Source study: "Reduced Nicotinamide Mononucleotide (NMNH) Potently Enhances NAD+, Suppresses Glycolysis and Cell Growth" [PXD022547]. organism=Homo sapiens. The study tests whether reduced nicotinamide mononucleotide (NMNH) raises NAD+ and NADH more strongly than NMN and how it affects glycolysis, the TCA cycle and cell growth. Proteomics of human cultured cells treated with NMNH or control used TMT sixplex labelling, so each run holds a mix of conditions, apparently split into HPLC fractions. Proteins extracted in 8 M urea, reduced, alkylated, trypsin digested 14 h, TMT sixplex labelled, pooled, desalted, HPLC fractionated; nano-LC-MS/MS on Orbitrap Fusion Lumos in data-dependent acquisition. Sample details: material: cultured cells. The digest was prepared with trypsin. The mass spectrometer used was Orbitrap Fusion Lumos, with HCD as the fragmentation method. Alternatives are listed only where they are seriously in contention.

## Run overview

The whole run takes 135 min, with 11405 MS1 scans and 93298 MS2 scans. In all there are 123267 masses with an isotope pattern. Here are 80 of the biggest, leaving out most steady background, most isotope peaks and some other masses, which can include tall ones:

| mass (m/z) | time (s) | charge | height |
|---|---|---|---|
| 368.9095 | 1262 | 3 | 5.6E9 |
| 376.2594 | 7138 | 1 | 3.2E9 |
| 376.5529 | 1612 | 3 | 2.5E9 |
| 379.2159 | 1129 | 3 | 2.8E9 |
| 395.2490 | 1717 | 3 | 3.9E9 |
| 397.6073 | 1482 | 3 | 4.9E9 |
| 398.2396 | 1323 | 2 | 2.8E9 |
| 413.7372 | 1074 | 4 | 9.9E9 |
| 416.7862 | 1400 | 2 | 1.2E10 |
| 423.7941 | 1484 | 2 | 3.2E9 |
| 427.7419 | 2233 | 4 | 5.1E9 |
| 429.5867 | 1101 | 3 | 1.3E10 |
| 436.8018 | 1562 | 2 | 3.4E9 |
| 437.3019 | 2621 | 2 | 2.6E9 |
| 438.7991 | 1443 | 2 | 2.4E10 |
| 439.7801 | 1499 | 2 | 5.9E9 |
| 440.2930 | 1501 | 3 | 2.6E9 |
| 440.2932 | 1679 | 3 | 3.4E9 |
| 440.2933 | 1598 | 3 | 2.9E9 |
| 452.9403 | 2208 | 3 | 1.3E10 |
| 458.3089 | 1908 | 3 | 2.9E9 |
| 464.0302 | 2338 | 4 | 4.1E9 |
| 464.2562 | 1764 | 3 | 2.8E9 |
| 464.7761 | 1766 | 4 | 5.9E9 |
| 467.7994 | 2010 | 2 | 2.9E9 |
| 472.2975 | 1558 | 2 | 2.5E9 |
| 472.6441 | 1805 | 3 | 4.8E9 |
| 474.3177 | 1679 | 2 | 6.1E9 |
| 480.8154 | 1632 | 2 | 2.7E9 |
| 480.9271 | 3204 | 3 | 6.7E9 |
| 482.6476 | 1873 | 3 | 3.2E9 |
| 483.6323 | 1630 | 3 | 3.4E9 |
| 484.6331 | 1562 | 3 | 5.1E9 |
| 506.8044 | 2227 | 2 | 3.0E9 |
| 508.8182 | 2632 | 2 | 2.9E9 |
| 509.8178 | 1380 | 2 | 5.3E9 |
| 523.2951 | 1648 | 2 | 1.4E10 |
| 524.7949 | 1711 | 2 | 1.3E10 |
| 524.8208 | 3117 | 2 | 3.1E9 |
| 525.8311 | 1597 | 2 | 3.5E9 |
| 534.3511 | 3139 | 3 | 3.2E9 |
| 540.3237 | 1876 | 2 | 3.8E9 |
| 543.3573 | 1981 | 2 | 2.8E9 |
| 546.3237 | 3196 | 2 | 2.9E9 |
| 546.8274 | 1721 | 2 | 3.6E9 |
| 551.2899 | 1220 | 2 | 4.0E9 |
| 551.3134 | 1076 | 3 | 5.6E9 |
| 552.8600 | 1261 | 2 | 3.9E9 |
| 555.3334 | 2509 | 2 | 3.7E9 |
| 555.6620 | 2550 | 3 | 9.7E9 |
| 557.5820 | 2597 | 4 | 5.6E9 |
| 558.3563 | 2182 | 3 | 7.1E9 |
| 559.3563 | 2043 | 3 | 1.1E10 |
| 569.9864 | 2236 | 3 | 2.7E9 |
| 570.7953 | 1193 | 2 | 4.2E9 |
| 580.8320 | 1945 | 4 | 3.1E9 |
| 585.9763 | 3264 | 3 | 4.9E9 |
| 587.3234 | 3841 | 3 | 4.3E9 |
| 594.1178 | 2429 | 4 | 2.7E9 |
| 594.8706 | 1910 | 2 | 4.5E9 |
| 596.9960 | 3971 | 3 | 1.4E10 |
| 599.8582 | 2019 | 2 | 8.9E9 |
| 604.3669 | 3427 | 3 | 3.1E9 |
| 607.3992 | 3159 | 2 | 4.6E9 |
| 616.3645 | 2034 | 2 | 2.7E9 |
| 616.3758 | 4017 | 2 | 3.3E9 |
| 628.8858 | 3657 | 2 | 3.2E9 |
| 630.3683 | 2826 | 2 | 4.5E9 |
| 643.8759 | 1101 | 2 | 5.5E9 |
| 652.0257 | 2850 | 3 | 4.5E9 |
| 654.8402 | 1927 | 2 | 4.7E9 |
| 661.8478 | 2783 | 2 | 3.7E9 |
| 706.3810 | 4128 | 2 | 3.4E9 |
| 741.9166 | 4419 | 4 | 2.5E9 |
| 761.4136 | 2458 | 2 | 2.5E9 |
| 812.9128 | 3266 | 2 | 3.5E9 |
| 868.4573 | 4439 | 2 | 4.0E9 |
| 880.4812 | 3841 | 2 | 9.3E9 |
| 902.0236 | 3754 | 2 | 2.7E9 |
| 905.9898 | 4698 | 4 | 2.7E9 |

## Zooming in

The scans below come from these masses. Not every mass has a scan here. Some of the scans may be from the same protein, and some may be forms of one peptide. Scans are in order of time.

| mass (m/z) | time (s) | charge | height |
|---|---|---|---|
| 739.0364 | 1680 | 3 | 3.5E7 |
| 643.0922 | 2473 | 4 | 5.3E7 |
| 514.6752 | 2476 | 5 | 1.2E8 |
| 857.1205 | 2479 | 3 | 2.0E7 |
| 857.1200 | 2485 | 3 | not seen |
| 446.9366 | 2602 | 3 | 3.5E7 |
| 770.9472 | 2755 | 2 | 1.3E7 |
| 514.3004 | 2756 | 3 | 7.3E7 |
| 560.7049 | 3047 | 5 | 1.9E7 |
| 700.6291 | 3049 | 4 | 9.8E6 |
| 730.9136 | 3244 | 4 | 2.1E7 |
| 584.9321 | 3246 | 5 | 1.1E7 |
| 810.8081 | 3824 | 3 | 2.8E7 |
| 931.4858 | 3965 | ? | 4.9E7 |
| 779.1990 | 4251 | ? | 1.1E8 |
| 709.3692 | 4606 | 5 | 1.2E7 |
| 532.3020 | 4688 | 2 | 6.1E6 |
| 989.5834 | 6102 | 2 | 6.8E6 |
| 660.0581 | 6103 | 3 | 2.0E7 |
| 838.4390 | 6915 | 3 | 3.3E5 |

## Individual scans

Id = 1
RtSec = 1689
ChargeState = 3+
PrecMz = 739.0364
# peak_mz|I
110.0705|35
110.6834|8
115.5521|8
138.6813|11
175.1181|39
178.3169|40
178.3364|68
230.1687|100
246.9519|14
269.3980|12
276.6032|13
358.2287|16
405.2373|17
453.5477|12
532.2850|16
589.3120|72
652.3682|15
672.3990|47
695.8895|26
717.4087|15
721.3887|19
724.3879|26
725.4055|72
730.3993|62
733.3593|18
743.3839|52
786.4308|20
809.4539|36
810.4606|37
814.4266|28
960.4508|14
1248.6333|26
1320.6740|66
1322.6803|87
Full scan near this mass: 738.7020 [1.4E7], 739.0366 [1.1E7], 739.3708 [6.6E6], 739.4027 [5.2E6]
Peaks accounted for: nothing assigned
First choice: no confident match

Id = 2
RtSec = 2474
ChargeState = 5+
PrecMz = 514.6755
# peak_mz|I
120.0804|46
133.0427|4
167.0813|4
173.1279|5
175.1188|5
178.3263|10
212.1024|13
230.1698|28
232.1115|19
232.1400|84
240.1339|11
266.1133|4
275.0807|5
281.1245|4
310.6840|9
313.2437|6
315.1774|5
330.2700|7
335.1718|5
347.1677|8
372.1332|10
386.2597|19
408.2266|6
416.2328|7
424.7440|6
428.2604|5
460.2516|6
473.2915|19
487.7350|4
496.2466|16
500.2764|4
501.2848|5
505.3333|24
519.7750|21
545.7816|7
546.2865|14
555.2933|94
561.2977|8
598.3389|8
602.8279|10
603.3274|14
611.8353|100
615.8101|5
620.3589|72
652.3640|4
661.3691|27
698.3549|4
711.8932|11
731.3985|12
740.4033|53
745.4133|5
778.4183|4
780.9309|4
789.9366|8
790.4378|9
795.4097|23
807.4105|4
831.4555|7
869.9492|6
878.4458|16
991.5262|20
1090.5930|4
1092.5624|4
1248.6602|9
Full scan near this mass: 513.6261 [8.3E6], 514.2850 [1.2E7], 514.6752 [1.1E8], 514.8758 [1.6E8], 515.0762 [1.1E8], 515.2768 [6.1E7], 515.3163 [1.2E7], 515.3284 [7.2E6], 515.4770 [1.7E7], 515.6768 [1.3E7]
Peaks accounted for: 120.0804 = immonium F, 133.0427 = immonium C(cam), 175.1188 = y1, 212.1024 = PN internal, 230.1698 = tag ion, 232.1400 = y2, 275.0807 = NC(+57.02) internal, 310.6840 = b3^2+, 315.1774 = ASR internal, 347.1677 = y3, 372.1332 = PNC(+57.02) internal, 408.2266 = y11^3+, 416.2328 = b5^2+, 428.2604 = LASR internal, 460.2516 = y4, 473.2915 = K(+229.16)D internal, 487.7350 = b6-NH3^2+, 496.2466 = b6^2+, 505.3333 = b2, 519.7750 = y9^2+, 545.7816 = b7^2+, 546.2865 = y10-H2O^2+, 555.2933 = y10^2+, 561.2977 = y5, 602.8279 = y11-H2O^2+, 603.3274 = b3-NH3, 611.8353 = y11^2+, 615.8101 = b9-H2O^2+, 620.3589 = b3, 652.3640 = y12-H2O^2+, 661.3691 = y12^2+, 698.3549 = y6, 711.8932 = y13^2+, 731.3985 = y14-H2O^2+, 740.4033 = y14^2+, 780.9309 = y15-H2O^2+, 789.9366 = y15^2+, 790.4378 = y15^2+ M+1, 795.4097 = y7, 831.4555 = b5, 869.9492 = y16^2+, 1092.5624 = y10-NH3
First choice: FK(+229.16)DPNC(+57.02)VGTVLASRPHTLDGR
Confidence: very high
Runners-up: nothing close
From: DAZ-associated protein 1 (DAZAP1, Q96EP5)

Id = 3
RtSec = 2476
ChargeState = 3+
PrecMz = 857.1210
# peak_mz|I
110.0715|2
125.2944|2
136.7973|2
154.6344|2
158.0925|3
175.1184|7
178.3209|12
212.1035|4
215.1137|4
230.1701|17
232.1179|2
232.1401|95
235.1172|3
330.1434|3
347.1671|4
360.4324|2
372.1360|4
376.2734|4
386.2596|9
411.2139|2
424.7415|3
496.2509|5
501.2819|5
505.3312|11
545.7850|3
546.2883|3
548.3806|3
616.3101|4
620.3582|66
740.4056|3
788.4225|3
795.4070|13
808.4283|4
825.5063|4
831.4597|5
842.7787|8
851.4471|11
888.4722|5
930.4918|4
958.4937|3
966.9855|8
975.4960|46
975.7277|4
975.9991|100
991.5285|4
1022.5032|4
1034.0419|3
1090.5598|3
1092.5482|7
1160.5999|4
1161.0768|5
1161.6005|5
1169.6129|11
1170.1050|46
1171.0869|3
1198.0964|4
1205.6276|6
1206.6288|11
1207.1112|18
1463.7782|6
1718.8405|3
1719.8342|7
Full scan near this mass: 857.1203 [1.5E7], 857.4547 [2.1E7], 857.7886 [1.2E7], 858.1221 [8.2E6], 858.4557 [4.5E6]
Same neutral mass as scan 2, in a different charge state and at about the same time. Shared peaks include that scan's b5, b6^2+, b7^2+, y1, y2, y3, y7 and y14^2+.
Peaks accounted for: 110.0715 = immonium H, 158.0925 = y1-NH3, 175.1184 = y1, 212.1035 = PN internal, 215.1137 = y2-NH3, 230.1701 = tag ion, 232.1401 = y2, 235.1172 = PH internal, 330.1434 = y3-NH3, 347.1671 = y3, 372.1360 = PNC(+57.02) internal, 496.2509 = b6^2+, 505.3312 = b2, 545.7850 = b7^2+, 546.2883 = y10-H2O^2+, 616.3101 = b9-NH3^2+, 620.3582 = b3, 740.4056 = y14^2+, 795.4070 = y7, 831.4597 = b5, 851.4471 = prec-NH3^3+, 966.9855 = y18-NH3^2+, 975.4960 = y18^2+, 975.9991 = y18^2+ M+1, 1090.5598 = b7, 1092.5482 = y10-NH3, 1160.5999 = b19-H2O^2+, 1161.0768 = b19-NH3^2+, 1169.6129 = b19^2+, 1205.6276 = y11-NH3
First choice: FK(+229.16)DPNC(+57.02)VGTVLASRPHTLDGR
Confidence: high
Runners-up: nothing close
From: DAZ-associated protein 1 (DAZAP1, Q96EP5)

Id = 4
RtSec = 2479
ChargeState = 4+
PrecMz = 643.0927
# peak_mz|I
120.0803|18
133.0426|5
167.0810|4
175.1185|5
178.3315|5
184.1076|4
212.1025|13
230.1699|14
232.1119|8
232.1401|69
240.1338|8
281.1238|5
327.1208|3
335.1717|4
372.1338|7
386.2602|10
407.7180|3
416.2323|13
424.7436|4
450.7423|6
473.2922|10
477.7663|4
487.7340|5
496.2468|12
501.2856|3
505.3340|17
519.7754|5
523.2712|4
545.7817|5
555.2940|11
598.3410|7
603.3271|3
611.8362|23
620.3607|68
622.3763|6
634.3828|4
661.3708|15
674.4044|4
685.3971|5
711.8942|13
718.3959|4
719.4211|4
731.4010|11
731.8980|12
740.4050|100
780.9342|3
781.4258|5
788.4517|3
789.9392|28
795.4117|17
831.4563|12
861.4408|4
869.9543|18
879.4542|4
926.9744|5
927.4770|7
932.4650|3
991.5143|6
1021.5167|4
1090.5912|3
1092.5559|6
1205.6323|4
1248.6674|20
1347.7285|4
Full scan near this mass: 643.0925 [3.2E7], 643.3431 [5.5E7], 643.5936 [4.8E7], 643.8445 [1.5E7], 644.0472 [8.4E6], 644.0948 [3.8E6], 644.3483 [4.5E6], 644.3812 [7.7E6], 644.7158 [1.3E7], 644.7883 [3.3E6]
The same neutral mass as scan 3, in a different charge state and at about the same time. Recurring here: scan 3's b3, b5, b6^2+, b7^2+, y1, y2, y7 and y14^2+.
Peaks accounted for: 120.0803 = immonium F, 133.0426 = immonium C(cam), 175.1185 = y1, 184.1076 = PN-CO internal, 212.1025 = PN internal, 230.1699 = tag ion, 232.1401 = y2, 372.1338 = PNC(+57.02) internal, 407.7180 = b5-NH3^2+, 416.2323 = b5^2+, 473.2922 = K(+229.16)D internal, 487.7340 = b6-NH3^2+, 496.2468 = b6^2+, 505.3340 = b2, 519.7754 = y9^2+, 545.7817 = b7^2+, 555.2940 = y10^2+, 611.8362 = y11^2+, 620.3607 = b3, 661.3708 = y12^2+, 711.8942 = y13^2+, 731.4010 = y14-H2O^2+, 731.8980 = y14-NH3^2+, 740.4050 = y14^2+, 780.9342 = y15-H2O^2+, 781.4258 = y15-NH3^2+, 789.9392 = y15^2+, 795.4117 = y7, 831.4563 = b5, 861.4408 = y16-NH3^2+, 869.9543 = y16^2+, 926.9744 = y17^2+, 927.4770 = y17^2+ M+1, 1021.5167 = y9-NH3, 1092.5559 = y10-NH3, 1205.6323 = y11-NH3
First choice: FK(+229.16)DPNC(+57.02)VGTVLASRPHTLDGR
Confidence: very high
Runners-up: nothing close
From: DAZ-associated protein 1 (DAZAP1, Q96EP5)

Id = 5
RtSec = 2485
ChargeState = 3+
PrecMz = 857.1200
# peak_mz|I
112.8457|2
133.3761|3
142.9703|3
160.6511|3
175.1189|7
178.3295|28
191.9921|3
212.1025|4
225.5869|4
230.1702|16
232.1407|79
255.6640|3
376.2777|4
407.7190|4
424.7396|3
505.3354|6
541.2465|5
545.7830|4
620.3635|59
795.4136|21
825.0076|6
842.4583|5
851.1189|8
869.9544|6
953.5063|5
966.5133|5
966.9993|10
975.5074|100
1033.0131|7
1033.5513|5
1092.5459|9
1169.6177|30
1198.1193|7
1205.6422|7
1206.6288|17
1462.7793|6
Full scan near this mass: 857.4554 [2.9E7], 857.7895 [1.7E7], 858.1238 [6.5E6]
Same neutral mass as scan 2, at another charge and at about the same time. Recurring here: that scan's b2, b3, b7^2+, y1, y2, y7 and y16^2+.
Peaks accounted for: 175.1189 = y1, 212.1025 = PN internal, 230.1702 = tag ion, 232.1407 = y2, 407.7190 = b5-NH3^2+, 505.3354 = b2, 545.7830 = b7^2+, 620.3635 = b3, 795.4136 = y7, 851.1189 = prec-H2O^3+, 869.9544 = y16^2+, 966.5133 = y18-H2O^2+, 966.9993 = y18-NH3^2+, 975.5074 = y18^2+, 1033.0131 = y19^2+, 1092.5459 = y10-NH3, 1169.6177 = b19^2+, 1198.1193 = b20^2+, 1205.6422 = y11-NH3, 1462.7793 = y14-NH3
First choice: FK(+229.16)DPNC(+57.02)VGTVLASRPHTLDGR
Confidence: high
Runners-up: nothing close
From: DAZ-associated protein 1 (DAZAP1, Q96EP5)

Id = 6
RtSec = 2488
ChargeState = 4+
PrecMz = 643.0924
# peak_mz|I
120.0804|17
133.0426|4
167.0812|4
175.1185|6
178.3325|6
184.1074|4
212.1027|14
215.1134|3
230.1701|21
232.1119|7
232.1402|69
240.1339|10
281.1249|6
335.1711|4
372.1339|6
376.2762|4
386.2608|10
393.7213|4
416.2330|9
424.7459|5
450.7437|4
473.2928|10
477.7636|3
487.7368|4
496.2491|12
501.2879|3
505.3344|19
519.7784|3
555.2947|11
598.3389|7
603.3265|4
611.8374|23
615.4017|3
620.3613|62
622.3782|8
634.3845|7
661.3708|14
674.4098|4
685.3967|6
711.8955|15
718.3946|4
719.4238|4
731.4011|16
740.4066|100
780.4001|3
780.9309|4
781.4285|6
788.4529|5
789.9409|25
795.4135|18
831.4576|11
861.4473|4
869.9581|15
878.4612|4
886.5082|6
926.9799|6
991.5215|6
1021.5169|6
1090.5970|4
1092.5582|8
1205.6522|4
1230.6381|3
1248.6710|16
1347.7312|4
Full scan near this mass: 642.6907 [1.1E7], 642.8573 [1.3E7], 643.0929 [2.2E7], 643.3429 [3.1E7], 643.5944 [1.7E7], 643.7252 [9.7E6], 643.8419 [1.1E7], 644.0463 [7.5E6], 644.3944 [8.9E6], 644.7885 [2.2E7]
Same neutral mass as scan 2, at another charge and at about the same time. Shared peaks include scan 2's y9^2+, y10^2+, y11^2+, y12^2+, y13^2+, y14^2+, y15^2+ and y16^2+.
Peaks accounted for: 120.0804 = immonium F, 133.0426 = immonium C(cam), 175.1185 = y1, 184.1074 = PN-CO internal, 212.1027 = PN internal, 215.1134 = y2-NH3, 230.1701 = tag ion, 232.1402 = y2, 372.1339 = PNC(+57.02) internal, 416.2330 = b5^2+, 473.2928 = K(+229.16)D internal, 487.7368 = b6-NH3^2+, 496.2491 = b6^2+, 505.3344 = b2, 519.7784 = y9^2+, 555.2947 = y10^2+, 611.8374 = y11^2+, 620.3613 = b3, 661.3708 = y12^2+, 711.8955 = y13^2+, 731.4011 = y14-H2O^2+, 740.4066 = y14^2+, 780.9309 = y15-H2O^2+, 781.4285 = y15-NH3^2+, 789.9409 = y15^2+, 795.4135 = y7, 831.4576 = b5, 861.4473 = y16-NH3^2+, 869.9581 = y16^2+, 926.9799 = y17^2+, 1021.5169 = y9-NH3, 1092.5582 = y10-NH3
First choice: FK(+229.16)DPNC(+57.02)VGTVLASRPHTLDGR
Confidence: very high
Runners-up: nothing close
From: DAZ-associated protein 1 (DAZAP1, Q96EP5)

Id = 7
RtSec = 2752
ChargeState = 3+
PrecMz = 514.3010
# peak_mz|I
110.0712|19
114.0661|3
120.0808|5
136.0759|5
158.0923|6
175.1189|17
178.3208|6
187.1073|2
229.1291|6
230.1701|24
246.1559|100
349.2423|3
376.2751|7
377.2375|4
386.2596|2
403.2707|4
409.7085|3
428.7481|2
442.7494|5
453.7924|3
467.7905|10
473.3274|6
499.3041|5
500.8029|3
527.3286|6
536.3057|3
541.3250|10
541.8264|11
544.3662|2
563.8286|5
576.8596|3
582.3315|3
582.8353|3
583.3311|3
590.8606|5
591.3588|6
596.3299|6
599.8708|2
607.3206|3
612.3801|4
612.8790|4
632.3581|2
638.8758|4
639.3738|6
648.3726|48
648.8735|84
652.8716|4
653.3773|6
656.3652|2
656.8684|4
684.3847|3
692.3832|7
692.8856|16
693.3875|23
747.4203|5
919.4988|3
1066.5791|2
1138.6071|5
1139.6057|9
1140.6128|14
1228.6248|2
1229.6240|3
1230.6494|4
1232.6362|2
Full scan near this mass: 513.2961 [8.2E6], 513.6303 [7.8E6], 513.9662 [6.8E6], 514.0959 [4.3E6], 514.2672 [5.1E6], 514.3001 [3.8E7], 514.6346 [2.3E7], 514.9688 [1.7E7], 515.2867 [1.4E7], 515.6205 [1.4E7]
Peaks accounted for: 120.0808 = immonium F, 158.0923 = y1-NH3, 175.1189 = y1, 229.1291 = y2-NH3, 230.1701 = tag ion, 246.1559 = y2, 349.2423 = a1, 377.2375 = b1, 403.2707 = b3^2+, 467.7905 = b4^2+, 541.3250 = b5^2+, 541.8264 = b5^2+ M+1, 582.8353 = y8^2+, 590.8606 = b6^2+, 591.3588 = b6^2+ M+1, 607.3206 = y5, 639.3738 = b7-H2O^2+, 648.3726 = b7^2+
First choice: (+229.16)-FAK(+229.16)EFVDAR
Confidence: very high
Runners-up: nothing close
From: Protein Wnt-5a (WNT5A, P41221) (or a close relative)

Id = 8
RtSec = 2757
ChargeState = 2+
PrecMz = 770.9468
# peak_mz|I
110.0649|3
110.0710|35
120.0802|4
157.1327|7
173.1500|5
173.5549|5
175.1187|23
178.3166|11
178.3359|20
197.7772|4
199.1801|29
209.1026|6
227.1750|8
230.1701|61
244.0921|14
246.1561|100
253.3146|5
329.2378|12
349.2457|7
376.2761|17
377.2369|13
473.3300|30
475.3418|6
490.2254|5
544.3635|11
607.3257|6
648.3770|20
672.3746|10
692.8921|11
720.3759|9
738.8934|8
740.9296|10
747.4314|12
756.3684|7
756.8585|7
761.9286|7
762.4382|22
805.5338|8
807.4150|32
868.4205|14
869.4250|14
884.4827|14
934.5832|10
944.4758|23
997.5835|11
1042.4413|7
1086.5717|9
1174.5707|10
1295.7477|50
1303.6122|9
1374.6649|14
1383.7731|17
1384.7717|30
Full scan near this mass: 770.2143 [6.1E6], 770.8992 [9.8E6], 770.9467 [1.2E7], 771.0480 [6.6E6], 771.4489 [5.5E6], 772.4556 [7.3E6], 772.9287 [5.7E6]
Same neutral mass as scan 7, at another charge and at about the same time. The peaks in common include scan 7's b1, b7^2+, y1, y2 and y5.
Peaks accounted for: 120.0802 = immonium F, 175.1187 = y1, 230.1701 = tag ion, 246.1561 = y2, 349.2457 = a1, 377.2369 = b1, 607.3257 = y5, 648.3770 = b7^2+, 761.9286 = prec-H2O^2+, 762.4382 = prec-NH3^2+, 805.5338 = b3, 934.5832 = b4, 1295.7477 = b7
First choice: (+229.16)-FAK(+229.16)EFVDAR
Confidence: high
Runners-up: nothing close
From: Protein Wnt-5a (WNT5A, P41221) (or a close relative)

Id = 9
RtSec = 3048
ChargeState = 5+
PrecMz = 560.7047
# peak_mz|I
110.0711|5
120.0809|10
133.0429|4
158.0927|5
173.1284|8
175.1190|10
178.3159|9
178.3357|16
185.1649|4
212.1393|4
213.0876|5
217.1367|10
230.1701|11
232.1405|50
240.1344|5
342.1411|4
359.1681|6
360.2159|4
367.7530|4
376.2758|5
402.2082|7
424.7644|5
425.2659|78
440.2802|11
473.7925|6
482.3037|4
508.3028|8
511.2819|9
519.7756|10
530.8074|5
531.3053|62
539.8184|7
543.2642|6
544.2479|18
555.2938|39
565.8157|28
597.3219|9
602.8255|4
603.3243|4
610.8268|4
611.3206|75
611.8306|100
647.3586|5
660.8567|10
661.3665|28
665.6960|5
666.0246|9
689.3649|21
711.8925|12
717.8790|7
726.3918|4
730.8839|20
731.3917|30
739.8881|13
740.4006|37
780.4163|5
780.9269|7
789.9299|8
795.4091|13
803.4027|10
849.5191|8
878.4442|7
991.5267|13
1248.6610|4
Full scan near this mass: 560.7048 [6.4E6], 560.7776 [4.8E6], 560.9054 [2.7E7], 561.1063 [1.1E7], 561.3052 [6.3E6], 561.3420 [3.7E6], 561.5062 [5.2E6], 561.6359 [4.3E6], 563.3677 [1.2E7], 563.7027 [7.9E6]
Compared with scan 4, this peptide measures about 230.15 Da heavier. Recurring here: that scan's y7, y9^2+, y10^2+, y11^2+, y12^2+, y13^2+, y14^2+ and y15^2+. Shifted by that mass, divided by the ion's charge: scan 4's b5^2+ to 531.3053, b6^2+ to 611.3206, b7^2+ to 660.8567.
Peaks accounted for: 110.0711 = immonium H, 120.0809 = immonium F, 133.0429 = immonium C(cam), 158.0927 = y1-NH3, 175.1190 = y1, 213.0876 = DP internal, 230.1701 = tag ion, 232.1405 = y2, 367.7530 = b2^2+, 425.2659 = b3^2+, 473.7925 = b4^2+, 519.7756 = y9^2+, 531.3053 = b5^2+, 555.2938 = y10^2+, 602.8255 = y11-H2O^2+, 603.3243 = y11-NH3^2+, 611.3206 = b6^2+, 611.8306 = y11^2+, 660.8567 = b7^2+, 661.3665 = y12^2+, 689.3649 = b8^2+, 711.8925 = y13^2+, 730.8839 = b9-H2O^2+, 731.3917 = y14-H2O^2+, 739.8881 = b9^2+, 740.4006 = y14^2+, 780.4163 = b10-H2O^2+, 780.9269 = y15-H2O^2+, 789.9299 = y15^2+, 795.4091 = y7, 849.5191 = b3
First choice: (+229.16)-FK(+229.16)DPN(+0.98)C(+57.02)VGTVLASRPHTLDGR
Confidence: very high
Runners-up: nothing close
From: DAZ-associated protein 1 (DAZAP1, Q96EP5)

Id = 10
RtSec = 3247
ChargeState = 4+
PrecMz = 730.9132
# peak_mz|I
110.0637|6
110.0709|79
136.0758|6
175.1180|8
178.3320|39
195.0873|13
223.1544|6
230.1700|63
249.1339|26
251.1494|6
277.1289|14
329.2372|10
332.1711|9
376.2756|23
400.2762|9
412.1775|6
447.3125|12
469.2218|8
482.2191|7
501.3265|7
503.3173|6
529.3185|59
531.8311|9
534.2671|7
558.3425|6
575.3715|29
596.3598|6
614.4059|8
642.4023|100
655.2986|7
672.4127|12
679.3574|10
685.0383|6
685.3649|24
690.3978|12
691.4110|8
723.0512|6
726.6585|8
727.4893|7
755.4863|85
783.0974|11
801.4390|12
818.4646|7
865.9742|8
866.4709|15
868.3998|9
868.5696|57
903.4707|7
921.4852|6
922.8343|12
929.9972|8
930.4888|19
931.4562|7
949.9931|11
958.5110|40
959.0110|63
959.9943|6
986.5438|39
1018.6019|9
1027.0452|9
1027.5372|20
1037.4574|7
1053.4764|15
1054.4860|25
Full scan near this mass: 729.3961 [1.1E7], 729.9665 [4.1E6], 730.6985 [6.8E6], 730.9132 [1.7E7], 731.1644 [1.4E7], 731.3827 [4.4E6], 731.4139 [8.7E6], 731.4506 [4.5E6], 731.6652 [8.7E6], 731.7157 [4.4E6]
Peaks accounted for: 110.0709 = immonium H, 195.0873 = HG internal, 223.1544 = LH-CO internal, 230.1700 = tag ion, 251.1494 = LH internal, 329.2372 = b1, 376.2756 = y1, 400.2762 = b2, 447.3125 = y2, 501.3265 = a3, 503.3173 = b7^2+, 529.3185 = b3, 531.8311 = b8^2+, 558.3425 = y3-NH3, 575.3715 = y3, 614.4059 = a4, 642.4023 = b4, 672.4127 = y8^2+, 690.3978 = y4, 726.6585 = prec-NH3^4+, 727.4893 = a5, 755.4863 = b5, 801.4390 = y10^2+, 818.4646 = y5, 865.9742 = y11^2+, 866.4709 = y11^2+ M+1, 868.5696 = b6, 921.4852 = y12-NH3^2+, 929.9972 = y12^2+, 949.9931 = y13-NH3^2+, 958.5110 = y13^2+, 959.0110 = y13^2+ M+1, 986.5438 = y7, 1027.0452 = y14^2+
First choice: (+229.16)-VAELILHGQEEEK(+229.16)PAQDQAK(+229.16)
Confidence: very high
Runners-up: nothing close
From: Protein NOXP20 (FAM114A1, Q8IWE2)

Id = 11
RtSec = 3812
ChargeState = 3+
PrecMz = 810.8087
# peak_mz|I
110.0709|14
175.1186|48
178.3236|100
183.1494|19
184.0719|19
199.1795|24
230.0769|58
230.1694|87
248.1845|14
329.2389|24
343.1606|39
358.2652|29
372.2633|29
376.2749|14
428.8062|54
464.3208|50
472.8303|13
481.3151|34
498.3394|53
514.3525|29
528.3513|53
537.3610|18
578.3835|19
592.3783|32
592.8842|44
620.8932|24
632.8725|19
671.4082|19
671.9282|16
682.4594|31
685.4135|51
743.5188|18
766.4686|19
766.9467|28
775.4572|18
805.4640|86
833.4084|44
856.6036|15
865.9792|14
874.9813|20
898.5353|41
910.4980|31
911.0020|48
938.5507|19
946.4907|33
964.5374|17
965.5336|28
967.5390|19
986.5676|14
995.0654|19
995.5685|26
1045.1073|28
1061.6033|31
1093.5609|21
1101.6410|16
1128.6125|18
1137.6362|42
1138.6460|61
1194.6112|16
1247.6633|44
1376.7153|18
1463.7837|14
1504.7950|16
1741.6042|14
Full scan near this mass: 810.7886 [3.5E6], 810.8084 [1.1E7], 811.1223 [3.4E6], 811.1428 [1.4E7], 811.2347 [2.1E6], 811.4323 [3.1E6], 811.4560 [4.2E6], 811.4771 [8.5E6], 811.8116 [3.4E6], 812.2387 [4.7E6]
Peaks accounted for: 175.1186 = y1, 230.1694 = tag ion, 372.2633 = b3^2+, 428.8062 = b4^2+, 464.3208 = b5^2+, 481.3151 = y4-NH3, 498.3394 = y4, 528.3513 = b6^2+, 592.3783 = b7^2+, 592.8842 = b7^2+ M+1, 620.8932 = b8^2+, 682.4594 = y6, 685.4135 = b9^2+, 743.5188 = b3, 766.9467 = b10^2+, 856.6036 = b4, 865.9792 = b12-H2O^2+, 874.9813 = b12^2+, 898.5353 = y8, 910.4980 = b13^2+, 911.0020 = b13^2+ M+1, 1061.6033 = y9, 1247.6633 = y11
First choice: (+229.16)-GK(+229.16)VLAQQGEYSEAIPILR
Confidence: very high
Runners-up: nothing close
From: Peptidyl-prolyl cis-trans isomerase FKBP8 (FKBP8, Q14318)

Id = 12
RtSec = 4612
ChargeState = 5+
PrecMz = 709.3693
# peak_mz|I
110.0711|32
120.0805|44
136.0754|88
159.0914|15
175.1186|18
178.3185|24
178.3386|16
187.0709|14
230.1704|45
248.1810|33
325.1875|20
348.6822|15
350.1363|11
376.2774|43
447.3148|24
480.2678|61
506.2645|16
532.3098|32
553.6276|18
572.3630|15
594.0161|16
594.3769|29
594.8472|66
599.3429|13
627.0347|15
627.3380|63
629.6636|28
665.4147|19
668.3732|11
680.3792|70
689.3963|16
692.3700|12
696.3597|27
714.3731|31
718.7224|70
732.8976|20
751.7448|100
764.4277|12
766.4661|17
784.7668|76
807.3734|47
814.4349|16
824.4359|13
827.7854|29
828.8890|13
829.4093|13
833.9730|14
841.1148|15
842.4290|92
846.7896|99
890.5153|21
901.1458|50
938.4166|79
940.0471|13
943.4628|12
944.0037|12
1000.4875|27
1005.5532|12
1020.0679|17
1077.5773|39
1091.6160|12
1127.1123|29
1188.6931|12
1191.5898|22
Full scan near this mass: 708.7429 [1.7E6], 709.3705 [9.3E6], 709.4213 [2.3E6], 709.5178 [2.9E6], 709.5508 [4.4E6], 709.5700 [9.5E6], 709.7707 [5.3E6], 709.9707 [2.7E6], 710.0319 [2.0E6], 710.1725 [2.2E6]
Peaks accounted for: 120.0805 = immonium F, 136.0754 = immonium Y, 175.1186 = y1, 187.0709 = GE internal, 230.1704 = tag ion, 350.1363 = YGE internal, 480.2678 = b2, 532.3098 = y7^2+, 594.0161 = y11^3+, 599.3429 = a3, 627.0347 = y12^3+, 627.3380 = b3, 680.3792 = y13^3+, 696.3597 = b4-H2O, 714.3731 = b4, 718.7224 = y14^3+, 751.7448 = y15^3+, 784.7668 = y16^3+, 814.4349 = a5, 827.7854 = y17^3+, 833.9730 = y10^2+, 842.4290 = b5, 846.7896 = y18^3+, 890.5153 = y11^2+, 901.1458 = y19^3+, 940.0471 = y12^2+, 1020.0679 = y13^2+, 1077.5773 = y14^2+, 1127.1123 = y15^2+
First choice: (+229.16)-SYFSQYGEVVDC(+57.02)VIMK(+229.16)DK(+229.16)TTNQSR
Confidence: very high
Runners-up: nothing close
From: DAZ-associated protein 1 (DAZAP1, Q96EP5)

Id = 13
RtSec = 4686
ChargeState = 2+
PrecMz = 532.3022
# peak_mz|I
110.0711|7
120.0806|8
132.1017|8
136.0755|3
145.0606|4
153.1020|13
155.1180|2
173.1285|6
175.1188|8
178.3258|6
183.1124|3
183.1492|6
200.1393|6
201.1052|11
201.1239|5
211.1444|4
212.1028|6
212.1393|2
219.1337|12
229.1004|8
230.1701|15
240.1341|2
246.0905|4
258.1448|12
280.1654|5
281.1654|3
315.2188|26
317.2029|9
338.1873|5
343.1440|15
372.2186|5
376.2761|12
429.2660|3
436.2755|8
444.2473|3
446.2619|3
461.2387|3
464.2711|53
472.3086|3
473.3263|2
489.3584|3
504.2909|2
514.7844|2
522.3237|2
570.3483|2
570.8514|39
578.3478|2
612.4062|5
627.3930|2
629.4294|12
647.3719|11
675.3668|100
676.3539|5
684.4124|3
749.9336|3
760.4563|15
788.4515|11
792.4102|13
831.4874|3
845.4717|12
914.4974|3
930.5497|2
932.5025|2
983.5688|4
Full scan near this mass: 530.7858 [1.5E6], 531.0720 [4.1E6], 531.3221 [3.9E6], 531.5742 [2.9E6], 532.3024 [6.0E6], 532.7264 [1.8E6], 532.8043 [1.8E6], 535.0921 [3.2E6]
Peaks accounted for: 120.0806 = immonium F, 132.1017 = y1, 145.0606 = GS internal, 201.1239 = y2-H2O, 212.1028 = PN internal, 219.1337 = y2, 230.1701 = tag ion, 258.1448 = y3-H2O, 317.2029 = b1, 436.2755 = a2, 446.2619 = b2-H2O, 464.2711 = b2, 647.3719 = a4, 675.3668 = b4, 760.4563 = a5, 788.4515 = b5, 845.4717 = b6, 914.4974 = b7-H2O, 932.5025 = b7
First choice: (+229.16)-SFPNIGSL
Confidence: very high
Runners-up: nothing close
From: Exostosin-2 (EXT2, Q93063)

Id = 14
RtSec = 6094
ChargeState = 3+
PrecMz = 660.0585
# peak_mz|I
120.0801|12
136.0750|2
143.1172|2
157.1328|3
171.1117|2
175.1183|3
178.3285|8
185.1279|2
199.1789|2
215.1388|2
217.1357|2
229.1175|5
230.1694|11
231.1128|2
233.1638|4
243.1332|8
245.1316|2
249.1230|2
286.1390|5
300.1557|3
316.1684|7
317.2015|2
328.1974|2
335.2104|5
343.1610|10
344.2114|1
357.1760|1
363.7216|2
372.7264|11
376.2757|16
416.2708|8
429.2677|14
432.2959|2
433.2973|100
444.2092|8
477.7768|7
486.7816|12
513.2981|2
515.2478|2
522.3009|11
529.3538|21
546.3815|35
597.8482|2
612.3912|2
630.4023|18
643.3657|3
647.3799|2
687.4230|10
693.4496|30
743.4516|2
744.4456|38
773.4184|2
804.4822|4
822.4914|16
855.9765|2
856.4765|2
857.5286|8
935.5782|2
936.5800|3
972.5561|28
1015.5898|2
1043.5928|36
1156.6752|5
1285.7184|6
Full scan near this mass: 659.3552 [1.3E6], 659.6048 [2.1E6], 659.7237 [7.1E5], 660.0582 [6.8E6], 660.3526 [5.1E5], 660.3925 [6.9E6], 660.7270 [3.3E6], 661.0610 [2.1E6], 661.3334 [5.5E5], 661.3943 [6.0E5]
Peaks accounted for: 120.0801 = immonium F, 143.1172 = GL-CO internal, 157.1328 = AL-CO internal, 171.1117 = GL internal, 185.1279 = AL internal, 215.1388 = LT internal, 229.1175 = LD internal, 230.1694 = tag ion, 243.1332 = LE internal, 286.1390 = GLD internal, 300.1557 = LDA internal, 317.2015 = b1, 343.1610 = GGLD internal, 357.1760 = GLDA internal, 376.2757 = y1, 416.2708 = b2, 433.2973 = y2, 529.3538 = b3, 546.3815 = y3, 612.3912 = b4-H2O, 630.4023 = b4, 687.4230 = b5, 693.4496 = y4, 744.4456 = b6, 804.4822 = y5-H2O, 822.4914 = y5, 857.5286 = b7, 935.5782 = y6, 936.5800 = y6 M+1, 972.5561 = b8, 1043.5928 = b9, 1156.6752 = b10, 1285.7184 = b11
First choice: (+229.16)-SVLTGGLDALEFIGK(+229.16)
Confidence: very high
Runners-up: nothing close
From: Protein NOXP20 (FAM114A1, Q8IWE2)

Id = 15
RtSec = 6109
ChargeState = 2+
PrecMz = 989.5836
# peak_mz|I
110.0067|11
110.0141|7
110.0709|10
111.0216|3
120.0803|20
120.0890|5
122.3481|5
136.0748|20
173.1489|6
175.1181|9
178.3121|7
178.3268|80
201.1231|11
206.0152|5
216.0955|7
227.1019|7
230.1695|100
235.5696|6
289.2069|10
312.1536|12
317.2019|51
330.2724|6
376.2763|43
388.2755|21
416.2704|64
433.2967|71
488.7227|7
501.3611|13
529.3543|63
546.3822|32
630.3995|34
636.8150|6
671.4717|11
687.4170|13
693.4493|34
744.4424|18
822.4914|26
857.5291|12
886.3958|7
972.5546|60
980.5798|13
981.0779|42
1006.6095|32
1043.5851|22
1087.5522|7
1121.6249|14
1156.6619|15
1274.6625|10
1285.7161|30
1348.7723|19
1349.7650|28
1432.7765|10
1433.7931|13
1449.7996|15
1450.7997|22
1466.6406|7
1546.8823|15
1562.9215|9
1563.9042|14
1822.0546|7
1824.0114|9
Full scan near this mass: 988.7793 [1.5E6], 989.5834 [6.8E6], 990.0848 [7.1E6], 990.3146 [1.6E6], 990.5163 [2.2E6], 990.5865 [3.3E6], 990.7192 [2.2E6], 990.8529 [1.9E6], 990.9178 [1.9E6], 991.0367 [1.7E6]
The same neutral mass as scan 14, at another charge and at about the same time. Shared peaks include scan 14's b9, b10, b11, y1, y2, y3, y4 and y5.
Peaks accounted for: 120.0803 = immonium F, 216.0955 = TGG internal, 230.1695 = tag ion, 289.2069 = a1, 317.2019 = b1, 376.2763 = y1, 388.2755 = a2, 416.2704 = b2, 433.2967 = y2, 501.3611 = a3, 529.3543 = b3, 546.3822 = y3, 630.3995 = b4, 687.4170 = b5, 693.4493 = y4, 744.4424 = b6, 822.4914 = y5, 857.5291 = b7, 972.5546 = b8, 980.5798 = prec-H2O^2+, 981.0779 = prec-NH3^2+, 1006.6095 = y7, 1043.5851 = b9, 1121.6249 = y8, 1156.6619 = b10, 1285.7161 = b11, 1348.7723 = y11, 1349.7650 = y11 M+1, 1432.7765 = b12, 1449.7996 = y12, 1450.7997 = y12 M+1, 1562.9215 = y13
First choice: (+229.16)-SVLTGGLDALEFIGK(+229.16)
Confidence: very high
Runners-up: nothing close
From: Protein NOXP20 (FAM114A1, Q8IWE2)

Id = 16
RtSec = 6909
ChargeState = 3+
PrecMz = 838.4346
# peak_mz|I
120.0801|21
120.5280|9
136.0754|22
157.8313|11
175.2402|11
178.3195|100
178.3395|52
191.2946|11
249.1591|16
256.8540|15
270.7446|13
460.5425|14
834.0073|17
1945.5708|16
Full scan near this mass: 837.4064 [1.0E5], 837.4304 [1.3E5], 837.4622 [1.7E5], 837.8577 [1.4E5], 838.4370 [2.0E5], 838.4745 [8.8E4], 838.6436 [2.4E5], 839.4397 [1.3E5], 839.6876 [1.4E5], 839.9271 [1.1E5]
Peaks accounted for: nothing assigned
First choice: not identified

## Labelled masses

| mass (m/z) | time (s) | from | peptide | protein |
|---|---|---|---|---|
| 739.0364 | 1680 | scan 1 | unknown | - |
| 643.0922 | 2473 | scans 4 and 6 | FK(+229.16)DPNC(+57.02)VGTVLASRPHTLDGR | DAZAP1 |
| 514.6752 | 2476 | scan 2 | FK(+229.16)DPNC(+57.02)VGTVLASRPHTLDGR | DAZAP1 |
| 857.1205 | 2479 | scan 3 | FK(+229.16)DPNC(+57.02)VGTVLASRPHTLDGR | DAZAP1 |
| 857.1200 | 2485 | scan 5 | FK(+229.16)DPNC(+57.02)VGTVLASRPHTLDGR | DAZAP1 |
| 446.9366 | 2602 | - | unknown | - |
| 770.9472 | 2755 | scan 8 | (+229.16)-FAK(+229.16)EFVDAR | WNT5A (or a close relative) |
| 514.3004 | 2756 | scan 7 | (+229.16)-FAK(+229.16)EFVDAR | WNT5A (or a close relative) |
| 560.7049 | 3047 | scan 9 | (+229.16)-FK(+229.16)DPN(+0.98)C(+57.02)VGTVLASRPHTLDGR | DAZAP1 |
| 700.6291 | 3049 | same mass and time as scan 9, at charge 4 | (+229.16)-FK(+229.16)DPN(+0.98)C(+57.02)VGTVLASRPHTLDGR | DAZAP1 |
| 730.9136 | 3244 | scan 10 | (+229.16)-VAELILHGQEEEK(+229.16)PAQDQAK(+229.16) | FAM114A1 |
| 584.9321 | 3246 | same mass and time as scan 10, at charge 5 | (+229.16)-VAELILHGQEEEK(+229.16)PAQDQAK(+229.16) | FAM114A1 |
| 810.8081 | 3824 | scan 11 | (+229.16)-GK(+229.16)VLAQQGEYSEAIPILR | FKBP8 |
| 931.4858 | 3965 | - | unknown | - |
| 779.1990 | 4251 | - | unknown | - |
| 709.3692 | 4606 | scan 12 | (+229.16)-SYFSQYGEVVDC(+57.02)VIMK(+229.16)DK(+229.16)TTNQSR | DAZAP1 |
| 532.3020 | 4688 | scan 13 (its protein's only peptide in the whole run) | (+229.16)-SFPNIGSL | EXT2 (rests on one peptide) |
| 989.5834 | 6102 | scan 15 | (+229.16)-SVLTGGLDALEFIGK(+229.16) | FAM114A1 |
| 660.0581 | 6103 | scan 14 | (+229.16)-SVLTGGLDALEFIGK(+229.16) | FAM114A1 |
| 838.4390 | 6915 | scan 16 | unknown | - |

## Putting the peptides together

- Scans 2, 3, 4, 5, 6, 9 and 12: 2 peptides of DAZ-associated protein 1 (DAZAP1, Q96EP5). These scans cover residues 28-51 and 58-78 of its 407 residues.
- Scans 10, 14 and 15: 2 peptides of Protein NOXP20 (FAM114A1, Q8IWE2). These scans cover residues 222-236 and 465-484 of its 563 residues.